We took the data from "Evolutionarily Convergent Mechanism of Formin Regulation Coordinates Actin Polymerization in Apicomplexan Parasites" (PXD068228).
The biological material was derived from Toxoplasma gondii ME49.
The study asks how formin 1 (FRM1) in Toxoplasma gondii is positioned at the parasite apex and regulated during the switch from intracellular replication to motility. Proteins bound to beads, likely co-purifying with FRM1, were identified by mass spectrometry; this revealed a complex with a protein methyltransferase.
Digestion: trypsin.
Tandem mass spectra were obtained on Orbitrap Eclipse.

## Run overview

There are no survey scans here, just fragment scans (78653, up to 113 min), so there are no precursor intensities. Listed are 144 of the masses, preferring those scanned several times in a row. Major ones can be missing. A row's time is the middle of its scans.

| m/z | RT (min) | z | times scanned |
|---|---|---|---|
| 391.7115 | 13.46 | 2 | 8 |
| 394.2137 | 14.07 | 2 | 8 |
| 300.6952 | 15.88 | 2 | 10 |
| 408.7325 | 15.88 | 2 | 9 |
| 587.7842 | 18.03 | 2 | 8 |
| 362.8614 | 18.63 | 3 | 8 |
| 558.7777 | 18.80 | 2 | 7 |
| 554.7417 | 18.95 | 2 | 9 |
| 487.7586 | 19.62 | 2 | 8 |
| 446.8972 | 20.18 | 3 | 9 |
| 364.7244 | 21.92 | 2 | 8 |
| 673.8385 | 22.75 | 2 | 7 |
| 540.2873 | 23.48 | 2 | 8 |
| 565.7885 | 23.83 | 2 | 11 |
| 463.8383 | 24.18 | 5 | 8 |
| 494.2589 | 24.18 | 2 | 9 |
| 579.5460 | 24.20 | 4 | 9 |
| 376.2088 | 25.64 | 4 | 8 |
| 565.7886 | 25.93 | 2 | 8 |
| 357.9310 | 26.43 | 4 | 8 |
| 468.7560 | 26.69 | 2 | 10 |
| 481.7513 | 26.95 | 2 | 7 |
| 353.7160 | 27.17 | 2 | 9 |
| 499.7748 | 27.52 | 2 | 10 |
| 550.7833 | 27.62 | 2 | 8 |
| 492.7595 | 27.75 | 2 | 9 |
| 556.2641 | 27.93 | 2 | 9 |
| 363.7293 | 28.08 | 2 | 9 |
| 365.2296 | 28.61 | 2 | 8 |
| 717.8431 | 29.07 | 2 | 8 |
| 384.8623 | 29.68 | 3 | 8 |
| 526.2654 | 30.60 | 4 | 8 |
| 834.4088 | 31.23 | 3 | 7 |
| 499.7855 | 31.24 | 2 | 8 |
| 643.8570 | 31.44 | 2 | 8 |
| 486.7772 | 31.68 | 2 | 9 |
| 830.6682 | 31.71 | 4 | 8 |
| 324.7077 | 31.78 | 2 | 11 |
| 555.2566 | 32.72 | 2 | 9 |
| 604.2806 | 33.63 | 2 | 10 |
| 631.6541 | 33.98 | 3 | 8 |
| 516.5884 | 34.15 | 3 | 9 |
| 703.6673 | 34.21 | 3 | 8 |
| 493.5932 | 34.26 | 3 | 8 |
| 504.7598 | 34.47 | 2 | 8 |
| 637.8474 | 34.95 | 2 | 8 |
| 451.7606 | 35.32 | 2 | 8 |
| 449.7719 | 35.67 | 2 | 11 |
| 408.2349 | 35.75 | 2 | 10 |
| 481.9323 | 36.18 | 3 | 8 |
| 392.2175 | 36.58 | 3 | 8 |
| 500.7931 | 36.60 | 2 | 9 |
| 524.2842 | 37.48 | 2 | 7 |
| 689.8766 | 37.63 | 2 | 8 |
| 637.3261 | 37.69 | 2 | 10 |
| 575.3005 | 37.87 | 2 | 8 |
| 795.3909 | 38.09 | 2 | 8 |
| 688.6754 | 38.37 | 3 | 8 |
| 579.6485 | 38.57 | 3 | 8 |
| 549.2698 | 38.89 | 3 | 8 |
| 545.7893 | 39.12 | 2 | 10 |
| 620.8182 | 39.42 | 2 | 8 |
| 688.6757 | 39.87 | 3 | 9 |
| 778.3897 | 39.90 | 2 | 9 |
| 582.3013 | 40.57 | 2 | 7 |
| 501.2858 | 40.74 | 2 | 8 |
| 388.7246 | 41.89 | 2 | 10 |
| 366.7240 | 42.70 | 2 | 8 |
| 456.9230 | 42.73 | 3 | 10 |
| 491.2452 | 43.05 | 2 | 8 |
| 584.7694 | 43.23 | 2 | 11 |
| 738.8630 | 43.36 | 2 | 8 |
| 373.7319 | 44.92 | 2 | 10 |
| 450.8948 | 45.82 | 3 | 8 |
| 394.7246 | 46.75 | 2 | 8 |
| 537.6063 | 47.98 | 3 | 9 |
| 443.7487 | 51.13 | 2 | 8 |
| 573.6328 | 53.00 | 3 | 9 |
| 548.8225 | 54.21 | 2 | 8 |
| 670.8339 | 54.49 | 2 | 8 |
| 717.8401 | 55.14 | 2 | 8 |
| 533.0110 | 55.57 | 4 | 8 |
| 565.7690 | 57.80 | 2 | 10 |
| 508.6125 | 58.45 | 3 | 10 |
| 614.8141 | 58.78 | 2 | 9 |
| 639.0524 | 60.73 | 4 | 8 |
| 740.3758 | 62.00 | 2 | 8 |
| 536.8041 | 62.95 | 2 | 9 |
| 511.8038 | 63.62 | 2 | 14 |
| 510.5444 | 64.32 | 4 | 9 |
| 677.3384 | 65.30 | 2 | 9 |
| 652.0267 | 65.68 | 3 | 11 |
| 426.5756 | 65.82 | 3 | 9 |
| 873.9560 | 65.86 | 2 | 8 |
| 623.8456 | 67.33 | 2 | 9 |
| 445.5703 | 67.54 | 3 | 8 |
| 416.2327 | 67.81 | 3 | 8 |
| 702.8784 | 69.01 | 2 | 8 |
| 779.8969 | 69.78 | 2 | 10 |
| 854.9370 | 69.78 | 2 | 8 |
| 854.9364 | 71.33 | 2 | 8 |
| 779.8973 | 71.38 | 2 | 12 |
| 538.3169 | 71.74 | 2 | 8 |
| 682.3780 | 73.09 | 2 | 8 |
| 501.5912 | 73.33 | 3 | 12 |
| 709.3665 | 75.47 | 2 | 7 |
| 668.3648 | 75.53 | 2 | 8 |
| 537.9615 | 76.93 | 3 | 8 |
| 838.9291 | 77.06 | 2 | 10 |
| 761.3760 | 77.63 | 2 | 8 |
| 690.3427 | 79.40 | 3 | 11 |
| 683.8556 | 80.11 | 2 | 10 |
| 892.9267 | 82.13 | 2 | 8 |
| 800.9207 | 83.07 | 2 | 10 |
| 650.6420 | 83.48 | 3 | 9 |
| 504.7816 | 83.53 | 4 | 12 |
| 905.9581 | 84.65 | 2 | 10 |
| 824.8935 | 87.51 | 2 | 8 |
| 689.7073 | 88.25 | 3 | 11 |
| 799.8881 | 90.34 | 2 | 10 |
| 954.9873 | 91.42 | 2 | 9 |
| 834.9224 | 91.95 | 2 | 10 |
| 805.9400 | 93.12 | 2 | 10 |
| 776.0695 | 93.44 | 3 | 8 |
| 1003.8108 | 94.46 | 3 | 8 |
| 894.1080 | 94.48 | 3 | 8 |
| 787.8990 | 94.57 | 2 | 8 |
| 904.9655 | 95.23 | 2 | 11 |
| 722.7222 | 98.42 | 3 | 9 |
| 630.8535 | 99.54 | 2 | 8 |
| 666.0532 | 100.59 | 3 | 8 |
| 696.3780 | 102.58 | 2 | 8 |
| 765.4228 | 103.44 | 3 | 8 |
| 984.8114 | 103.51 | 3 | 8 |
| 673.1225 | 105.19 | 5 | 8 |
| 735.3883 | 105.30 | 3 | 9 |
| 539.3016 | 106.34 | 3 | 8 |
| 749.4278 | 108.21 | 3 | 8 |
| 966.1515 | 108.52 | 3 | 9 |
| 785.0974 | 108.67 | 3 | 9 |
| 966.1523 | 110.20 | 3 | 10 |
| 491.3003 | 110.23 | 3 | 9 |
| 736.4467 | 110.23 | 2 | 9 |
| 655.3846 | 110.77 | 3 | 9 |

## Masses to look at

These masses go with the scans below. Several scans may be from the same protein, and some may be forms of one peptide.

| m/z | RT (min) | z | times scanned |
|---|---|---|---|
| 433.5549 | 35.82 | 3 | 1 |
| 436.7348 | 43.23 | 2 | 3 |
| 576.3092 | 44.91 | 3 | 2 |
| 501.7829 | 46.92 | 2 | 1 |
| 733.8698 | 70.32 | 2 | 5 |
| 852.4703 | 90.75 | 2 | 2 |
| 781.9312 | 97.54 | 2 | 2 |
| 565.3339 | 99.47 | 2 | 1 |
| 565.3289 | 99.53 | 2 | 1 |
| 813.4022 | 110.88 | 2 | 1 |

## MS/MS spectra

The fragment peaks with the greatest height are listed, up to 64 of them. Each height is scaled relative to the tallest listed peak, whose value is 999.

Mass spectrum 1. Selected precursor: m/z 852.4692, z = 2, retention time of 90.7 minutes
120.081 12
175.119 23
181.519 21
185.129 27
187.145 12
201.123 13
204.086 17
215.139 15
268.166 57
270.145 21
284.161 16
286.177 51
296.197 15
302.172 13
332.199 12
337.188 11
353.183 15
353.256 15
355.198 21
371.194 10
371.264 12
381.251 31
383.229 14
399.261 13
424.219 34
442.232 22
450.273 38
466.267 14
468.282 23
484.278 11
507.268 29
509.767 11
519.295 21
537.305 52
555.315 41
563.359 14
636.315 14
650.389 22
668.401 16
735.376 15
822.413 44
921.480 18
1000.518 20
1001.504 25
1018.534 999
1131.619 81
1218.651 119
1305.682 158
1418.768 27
Best candidate: LATLSSIPVSVENFAR, very high
From: Glycosyltransferase family protein (TGME49_266320, S8EZ51)
Ion assignments:
  1018.534 y(9)
  1305.682 y(12)
  1218.651 y(11)
  1131.619 y(10)
  268.166 b(3)-18
  286.177 b(3)
  822.413 y(7)
  555.315 b(6)-18
  381.251 b(4)-18
  507.268 y(4)
  185.129 b(2)
  1418.768 y(13)
  1001.504 y(9)-17
  468.282 b(5)-18
  175.119 y(1)
  1000.518 y(9)-18
  921.480 y(8)
  668.401 b(7)-18
  284.161 PVS internal
  215.139 TL internal
  735.376 y(6)
  636.315 y(5)
  383.229 PVSV internal
  399.261 b(4)
  302.172 TLS internal
  201.123 LS internal
  371.264 a(4)
  187.145 TL-28 internal
  120.081 imm(F)
  509.767 y(9)^2+

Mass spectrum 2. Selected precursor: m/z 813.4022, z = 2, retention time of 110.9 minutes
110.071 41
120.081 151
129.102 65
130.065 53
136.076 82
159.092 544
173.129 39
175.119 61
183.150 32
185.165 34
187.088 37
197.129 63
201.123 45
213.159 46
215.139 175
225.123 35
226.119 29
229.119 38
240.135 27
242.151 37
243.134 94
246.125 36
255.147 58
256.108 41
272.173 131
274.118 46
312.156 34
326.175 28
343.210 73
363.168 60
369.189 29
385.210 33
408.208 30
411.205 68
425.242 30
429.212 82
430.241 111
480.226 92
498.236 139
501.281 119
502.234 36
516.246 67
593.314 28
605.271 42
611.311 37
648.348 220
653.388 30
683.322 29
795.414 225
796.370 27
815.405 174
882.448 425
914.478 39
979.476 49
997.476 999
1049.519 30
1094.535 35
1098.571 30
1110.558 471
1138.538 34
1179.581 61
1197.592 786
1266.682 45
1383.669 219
Best candidate: ELWSIDSFFASAPR, very high
From: Glycosyltransferase family protein (TGME49_266320, S8EZ51)
Ion assignments:
  997.476 y(9)
  1197.592 y(11)
  159.092 imm(W)
  1110.558 y(10)
  882.448 y(8)
  795.414 y(7)
  648.348 y(6)
  1383.669 y(12)
  215.139 a(2)
  120.081 imm(F)
  498.236 b(4)-18
  272.173 y(2)
  501.281 y(5)
  430.241 y(4)
  243.134 b(2)
  429.212 b(3)
  343.210 y(3)
  411.205 b(3)-18
  516.246 b(4)
  175.119 y(1)
  1179.581 y(11)-18
  255.147 y(2)-17
  274.118 WS internal
  201.123 SI internal
  256.108 WS-18 internal
  173.129 SI-28 internal
  229.119 ID internal
  502.234 WSID internal
  246.125 WS-28 internal
  225.123 b(2)-18

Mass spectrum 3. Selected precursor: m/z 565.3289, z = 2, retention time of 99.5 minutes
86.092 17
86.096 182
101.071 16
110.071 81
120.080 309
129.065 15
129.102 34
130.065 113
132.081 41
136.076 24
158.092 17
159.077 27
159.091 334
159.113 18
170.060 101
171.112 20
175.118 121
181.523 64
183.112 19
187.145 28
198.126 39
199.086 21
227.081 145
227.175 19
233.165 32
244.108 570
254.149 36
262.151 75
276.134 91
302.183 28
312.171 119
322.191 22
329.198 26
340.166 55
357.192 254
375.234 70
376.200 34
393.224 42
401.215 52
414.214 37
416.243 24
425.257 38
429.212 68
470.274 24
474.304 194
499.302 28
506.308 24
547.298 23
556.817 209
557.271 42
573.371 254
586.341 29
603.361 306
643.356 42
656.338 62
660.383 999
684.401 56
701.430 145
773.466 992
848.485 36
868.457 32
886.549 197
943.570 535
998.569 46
Best candidate: WGLLGPLAFR, low; or WGILGPLAFR, low
I/L variants: identical fragment masses.
From: Glycosyltransferase family protein (TGME49_266320, S8EZ51)
Ion assignments (top candidate):
  660.383 y(6)
  773.466 y(7)
  244.108 b(2)
  943.570 y(9)
  159.091 imm(W)
  120.080 imm(F)
  603.361 y(5)
  357.192 b(3)
  556.817 precursor-17^2+
  886.549 y(8)
  86.096 imm(L/I)
  175.118 y(1)
  393.224 y(3)
  643.356 y(6)-17
  376.200 y(3)-17
  302.183 y(5)^2+
  329.198 a(3)
  470.274 b(4)
  506.308 y(4)
  322.191 y(2)
  171.112 GL internal
  227.175 LL internal
  158.092 y(1)-17

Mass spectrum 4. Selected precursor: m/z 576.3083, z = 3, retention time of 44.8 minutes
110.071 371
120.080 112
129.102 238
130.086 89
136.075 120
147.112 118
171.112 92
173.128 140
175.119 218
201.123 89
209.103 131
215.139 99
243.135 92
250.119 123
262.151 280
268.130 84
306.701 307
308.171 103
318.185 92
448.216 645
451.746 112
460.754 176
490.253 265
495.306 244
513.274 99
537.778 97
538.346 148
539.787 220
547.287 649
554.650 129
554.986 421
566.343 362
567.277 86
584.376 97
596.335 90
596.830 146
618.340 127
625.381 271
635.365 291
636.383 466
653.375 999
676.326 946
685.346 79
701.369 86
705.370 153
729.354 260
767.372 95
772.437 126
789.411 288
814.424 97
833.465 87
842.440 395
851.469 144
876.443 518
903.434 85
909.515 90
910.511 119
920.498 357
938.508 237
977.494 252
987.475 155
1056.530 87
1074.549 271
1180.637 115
Best candidate: RLPGAASPTSLEVGESR, very high
From: Glycosyltransferase family protein (TGME49_266320, S8EZ51)
Ion assignments:
  653.375 b(7)
  676.326 y(6)
  547.287 y(5)
  448.216 y(4)
  876.443 y(8)
  566.343 b(6)
  920.498 b(10)-18
  635.365 b(7)-18
  789.411 y(7)
  262.151 y(2)
  1074.549 y(10)
  625.381 a(7)
  977.494 y(9)
  495.306 b(5)
  938.508 b(10)
  175.119 y(1)
  460.754 b(10)-18^2+
  538.346 a(6)
  851.469 b(9)
  173.128 SL-28 internal
  910.511 a(10)
  1180.637 b(12)
  215.139 LE-28 internal
  537.778 y(10)^2+
  243.135 LE internal
  318.185 b(7)-18^2+
  201.123 SL internal
  833.465 b(9)-18
  1056.530 y(10)-18

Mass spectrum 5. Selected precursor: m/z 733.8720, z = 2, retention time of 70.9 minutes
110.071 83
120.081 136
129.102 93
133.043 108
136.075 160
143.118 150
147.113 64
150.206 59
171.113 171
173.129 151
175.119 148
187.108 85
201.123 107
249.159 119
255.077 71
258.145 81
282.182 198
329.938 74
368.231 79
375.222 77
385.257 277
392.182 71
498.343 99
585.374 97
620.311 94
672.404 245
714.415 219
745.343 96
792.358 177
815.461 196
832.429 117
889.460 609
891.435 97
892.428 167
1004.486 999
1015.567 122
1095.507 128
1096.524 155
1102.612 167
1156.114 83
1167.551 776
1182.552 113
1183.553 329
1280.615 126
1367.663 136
Best candidate: VSLYDGC[Carbamidomethyl]SSLPIR, very high
From: Glycosyltransferase family protein (TGME49_266320, S8EZ51)
Ion assignments:
  1004.486 y(9)
  1167.551 y(10)
  889.460 y(8)
  385.257 y(3)
  672.404 y(6)
  282.182 b(3)-18
  136.075 imm(Y)
  173.129 SL-28 internal
  175.119 y(1)
  1367.663 y(12)
  832.429 y(7)
  133.043 imm(C(cam))
  201.123 SL internal
  498.343 y(4)
  585.374 y(5)
  187.108 b(2)
  368.231 y(3)-17
  392.182 LYD internal

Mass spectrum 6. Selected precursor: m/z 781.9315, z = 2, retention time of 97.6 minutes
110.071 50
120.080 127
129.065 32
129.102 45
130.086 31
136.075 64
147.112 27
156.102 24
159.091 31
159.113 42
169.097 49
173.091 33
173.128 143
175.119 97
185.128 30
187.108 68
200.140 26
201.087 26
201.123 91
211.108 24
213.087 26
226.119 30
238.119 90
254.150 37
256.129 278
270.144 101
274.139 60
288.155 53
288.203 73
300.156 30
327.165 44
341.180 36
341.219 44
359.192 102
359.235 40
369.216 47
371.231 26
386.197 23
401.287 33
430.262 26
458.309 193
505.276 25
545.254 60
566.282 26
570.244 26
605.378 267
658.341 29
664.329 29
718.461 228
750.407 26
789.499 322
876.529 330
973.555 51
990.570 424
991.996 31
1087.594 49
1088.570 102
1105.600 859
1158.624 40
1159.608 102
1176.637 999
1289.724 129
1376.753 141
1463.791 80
Best candidate: VSSLADNSALFGLLR, very high
From: Glycosyltransferase family protein (TGME49_266320, S8EZ51)
Ion assignments:
  1176.637 y(11)
  1105.600 y(10)
  990.570 y(9)
  876.529 y(8)
  789.499 y(7)
  256.129 b(3)-18
  605.378 y(5)
  718.461 y(6)
  458.309 y(4)
  173.128 SL-28 internal
  1376.753 y(13)
  1289.724 y(12)
  120.080 imm(F)
  1088.570 y(10)-17
  359.192 SSLA internal
  1159.608 y(11)-17
  270.144 SSL-18 internal
  175.119 y(1)
  201.123 SL internal
  1463.791 y(14)
  288.203 y(2)
  187.108 b(2)
  274.139 b(3)
  288.155 SSL internal
  973.555 y(9)-17
  169.097 b(2)-18
  1087.594 y(10)-18
  369.216 b(4)-18
  159.113 a(2)
  1158.624 y(11)-18
  401.287 y(3)
  185.128 LA internal
  300.156 LAD internal

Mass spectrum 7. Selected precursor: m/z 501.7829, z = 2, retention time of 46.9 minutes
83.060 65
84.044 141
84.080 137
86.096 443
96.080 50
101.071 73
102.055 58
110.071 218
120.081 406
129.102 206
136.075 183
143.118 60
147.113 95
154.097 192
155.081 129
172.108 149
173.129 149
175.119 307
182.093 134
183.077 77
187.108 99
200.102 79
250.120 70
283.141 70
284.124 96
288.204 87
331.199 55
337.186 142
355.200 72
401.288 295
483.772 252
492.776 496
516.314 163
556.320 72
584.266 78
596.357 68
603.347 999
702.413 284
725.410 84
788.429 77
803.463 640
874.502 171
Best candidate: QATVSDILR, very high
From: Glycosyltransferase family protein (TGME49_266320, S8EZ51)
Ion assignments:
  603.347 y(5)
  803.463 y(7)
  492.776 precursor-18^2+
  86.096 imm(L/I)
  175.119 y(1)
  401.288 y(3)
  702.413 y(6)
  874.502 y(8)
  516.314 y(4)
  172.108 a(2)
  84.044 imm(Q-17)
  182.093 b(2)-18
  187.108 VS internal
  284.124 b(3)-17
  288.204 y(2)
  200.102 b(2)
  584.266 b(6)-18
  183.077 b(2)-17
  101.071 a(1)
  283.141 b(3)-18

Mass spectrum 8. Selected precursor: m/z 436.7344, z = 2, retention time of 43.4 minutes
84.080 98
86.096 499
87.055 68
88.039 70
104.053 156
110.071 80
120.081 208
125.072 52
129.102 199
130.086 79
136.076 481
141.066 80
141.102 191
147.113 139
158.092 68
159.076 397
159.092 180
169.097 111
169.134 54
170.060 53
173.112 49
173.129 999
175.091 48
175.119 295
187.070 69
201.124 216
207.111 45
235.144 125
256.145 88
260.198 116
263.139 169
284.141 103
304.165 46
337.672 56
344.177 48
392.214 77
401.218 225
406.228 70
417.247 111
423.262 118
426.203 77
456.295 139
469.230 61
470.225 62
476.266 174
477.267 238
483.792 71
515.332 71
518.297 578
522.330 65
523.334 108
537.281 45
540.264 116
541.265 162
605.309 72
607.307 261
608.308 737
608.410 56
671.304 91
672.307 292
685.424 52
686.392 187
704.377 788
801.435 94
Best candidate: APWTLER, very high
From: Glycosyltransferase family protein (TGME49_266320, S8EZ51)
Ion assignments:
  704.377 y(5)
  518.297 y(4)
  86.096 imm(L/I)
  175.119 y(1)
  401.218 y(6)^2+
  141.102 a(2)
  159.092 imm(W)
  417.247 y(3)
  169.097 b(2)
  801.435 y(6)
  392.214 y(6)-18^2+
  158.092 y(1)-17
  344.177 y(5)-17^2+
  304.165 y(2)

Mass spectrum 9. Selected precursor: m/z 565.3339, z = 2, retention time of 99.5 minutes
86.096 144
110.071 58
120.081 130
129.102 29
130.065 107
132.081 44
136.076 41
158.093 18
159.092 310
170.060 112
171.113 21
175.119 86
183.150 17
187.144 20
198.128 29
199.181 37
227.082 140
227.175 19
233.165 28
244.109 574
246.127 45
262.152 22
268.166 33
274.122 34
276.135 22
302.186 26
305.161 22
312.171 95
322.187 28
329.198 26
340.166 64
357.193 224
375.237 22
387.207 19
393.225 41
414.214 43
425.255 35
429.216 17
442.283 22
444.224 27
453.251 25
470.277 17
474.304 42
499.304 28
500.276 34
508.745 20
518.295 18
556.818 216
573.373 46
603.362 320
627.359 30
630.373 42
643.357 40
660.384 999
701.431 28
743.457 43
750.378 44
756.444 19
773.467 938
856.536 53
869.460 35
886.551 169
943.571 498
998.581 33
Best candidate: WGLLGPLAFR, low; or WGILGPLAFR, low
I/L variants: identical fragment masses.
From: Glycosyltransferase family protein (TGME49_266320, S8EZ51)
Ion assignments (top candidate):
  660.384 y(6)
  773.467 y(7)
  244.109 b(2)
  943.571 y(9)
  603.362 y(5)
  159.092 imm(W)
  357.193 b(3)
  556.818 precursor-17^2+
  886.551 y(8)
  86.096 imm(L/I)
  120.081 imm(F)
  175.119 y(1)
  393.225 y(3)
  643.357 y(6)-17
  199.181 LL-28 internal
  268.166 LGP internal
  322.187 y(2)
  302.186 y(5)^2+
  329.198 a(3)
  305.161 y(2)-17
  442.283 a(4)
  171.113 GL internal
  227.175 LL internal
  756.444 y(7)-17
  158.093 y(1)-17
  470.277 b(4)

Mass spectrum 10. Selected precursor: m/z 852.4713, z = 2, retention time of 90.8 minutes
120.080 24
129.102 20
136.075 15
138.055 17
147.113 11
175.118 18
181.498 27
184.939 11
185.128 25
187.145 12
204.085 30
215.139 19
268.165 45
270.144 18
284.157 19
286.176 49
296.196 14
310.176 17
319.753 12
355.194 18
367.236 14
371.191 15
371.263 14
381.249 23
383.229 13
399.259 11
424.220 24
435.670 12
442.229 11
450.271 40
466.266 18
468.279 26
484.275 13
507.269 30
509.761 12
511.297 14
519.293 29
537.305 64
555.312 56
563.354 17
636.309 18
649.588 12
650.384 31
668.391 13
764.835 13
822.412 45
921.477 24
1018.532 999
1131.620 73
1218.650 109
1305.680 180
The same precursor as scan 1 and at about the same time. Shared peaks include that scan's y(5), y(7), y(8), y(9), y(9)^2+, y(10), y(11) and y(12).
Best candidate: LATLSSIPVSVENFAR, very high
From: Glycosyltransferase family protein (TGME49_266320, S8EZ51)
Ion assignments:
  1018.532 y(9)
  1305.680 y(12)
  1218.650 y(11)
  1131.620 y(10)
  555.312 b(6)-18
  286.176 b(3)
  822.412 y(7)
  268.165 b(3)-18
  507.269 y(4)
  468.279 b(5)-18
  185.128 b(2)
  921.477 y(8)
  120.080 imm(F)
  381.249 b(4)-18
  215.139 TL internal
  636.309 y(5)
  175.118 y(1)
  371.263 a(4)
  383.229 PVSV internal
  668.391 b(7)-18
  187.145 TL-28 internal
  509.761 y(9)^2+
  399.259 b(4)

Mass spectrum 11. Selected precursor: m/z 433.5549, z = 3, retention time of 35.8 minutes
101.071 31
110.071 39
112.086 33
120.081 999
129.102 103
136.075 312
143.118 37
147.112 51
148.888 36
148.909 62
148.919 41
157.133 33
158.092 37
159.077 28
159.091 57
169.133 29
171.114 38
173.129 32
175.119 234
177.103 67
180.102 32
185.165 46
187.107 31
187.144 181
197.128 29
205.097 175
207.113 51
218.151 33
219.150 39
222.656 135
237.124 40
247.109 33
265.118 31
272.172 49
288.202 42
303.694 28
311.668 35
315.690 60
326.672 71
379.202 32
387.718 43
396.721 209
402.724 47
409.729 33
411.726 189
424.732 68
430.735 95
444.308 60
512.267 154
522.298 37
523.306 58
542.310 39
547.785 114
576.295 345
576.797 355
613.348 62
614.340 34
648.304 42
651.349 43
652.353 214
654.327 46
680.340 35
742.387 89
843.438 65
Best candidate: FGAYTEADLRR, very high
From: Glycosyltransferase family protein (TGME49_266320, S8EZ51)
Ion assignments:
  120.081 imm(F)
  576.797 y(10)^2+ isotope
  576.295 y(10)^2+
  136.075 imm(Y)
  175.119 y(1)
  205.097 b(2)
  512.267 y(8)^2+
  222.656 y(3)^2+
  547.785 y(9)^2+
  430.735 y(7)^2+
  742.387 y(6)-17
  177.103 a(2)
  843.438 y(7)-17
  613.348 y(5)-17
  315.690 y(5)^2+
  444.308 y(3)
  237.124 YT-28 internal
  542.310 y(4)-17
  158.092 y(1)-17
  112.086 imm(R-17)
  247.109 YT-18 internal
  265.118 YT internal

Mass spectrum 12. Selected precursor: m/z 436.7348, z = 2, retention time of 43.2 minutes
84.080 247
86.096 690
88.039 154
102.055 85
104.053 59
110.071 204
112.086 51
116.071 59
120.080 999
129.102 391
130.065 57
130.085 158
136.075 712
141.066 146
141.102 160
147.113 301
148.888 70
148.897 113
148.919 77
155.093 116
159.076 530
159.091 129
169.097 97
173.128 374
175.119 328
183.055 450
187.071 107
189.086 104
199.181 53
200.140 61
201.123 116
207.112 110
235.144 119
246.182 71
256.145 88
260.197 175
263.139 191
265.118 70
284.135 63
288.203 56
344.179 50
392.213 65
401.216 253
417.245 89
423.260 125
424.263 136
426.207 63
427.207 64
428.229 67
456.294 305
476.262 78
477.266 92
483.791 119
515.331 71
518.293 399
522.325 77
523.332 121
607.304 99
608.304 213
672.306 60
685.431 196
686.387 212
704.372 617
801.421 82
The same precursor as scan 8 and at about the same time. Shared peaks include that scan's b(2), y(1), y(3), y(4), y(5), y(6) and y(6)^2+.
Best candidate: APWTLER, very high
From: Glycosyltransferase family protein (TGME49_266320, S8EZ51)
Ion assignments:
  86.096 imm(L/I)
  704.372 y(5)
  518.293 y(4)
  175.119 y(1)
  401.216 y(6)^2+
  141.102 a(2)
  159.091 imm(W)
  169.097 b(2)
  417.245 y(3)
  102.055 imm(E)
  801.421 y(6)
  392.213 y(6)-18^2+
  112.086 imm(R-17)
  344.179 y(5)-17^2+

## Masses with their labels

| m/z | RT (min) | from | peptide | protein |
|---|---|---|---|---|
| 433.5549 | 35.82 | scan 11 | FGAYTEADLRR | Glycosyltransferase family protein (S8EZ51) |
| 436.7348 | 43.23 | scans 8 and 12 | APWTLER | Glycosyltransferase family protein (S8EZ51) |
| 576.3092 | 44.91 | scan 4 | RLPGAASPTSLEVGESR | Glycosyltransferase family protein (S8EZ51) |
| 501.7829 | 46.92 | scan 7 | QATVSDILR | Glycosyltransferase family protein (S8EZ51) |
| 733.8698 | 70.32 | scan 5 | VSLYDGC[Carbamidomethyl]SSLPIR | Glycosyltransferase family protein (S8EZ51) |
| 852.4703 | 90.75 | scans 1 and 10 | LATLSSIPVSVENFAR | Glycosyltransferase family protein (S8EZ51) |
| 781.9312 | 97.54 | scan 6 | VSSLADNSALFGLLR | Glycosyltransferase family protein (S8EZ51) |
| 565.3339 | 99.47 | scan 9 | WGLLGPLAFR (I or L uncertain) | Glycosyltransferase family protein (S8EZ51) |
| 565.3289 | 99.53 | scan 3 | WGLLGPLAFR (I or L uncertain) | Glycosyltransferase family protein (S8EZ51) |
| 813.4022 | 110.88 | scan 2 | ELWSIDSFFASAPR | Glycosyltransferase family protein (S8EZ51) |

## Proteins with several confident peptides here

- Scans 1, 2, 3, 4, 5, 6, 7, 8, 9, 10, 11 and 12: 9 peptides of Glycosyltransferase family protein (TGME49_266320, S8EZ51). These scans cover residues 229-244, 392-398, 451-461, 526-538, 583-596, 713-727, 731-739, 855-864 and 927-943 of its 1090 residues.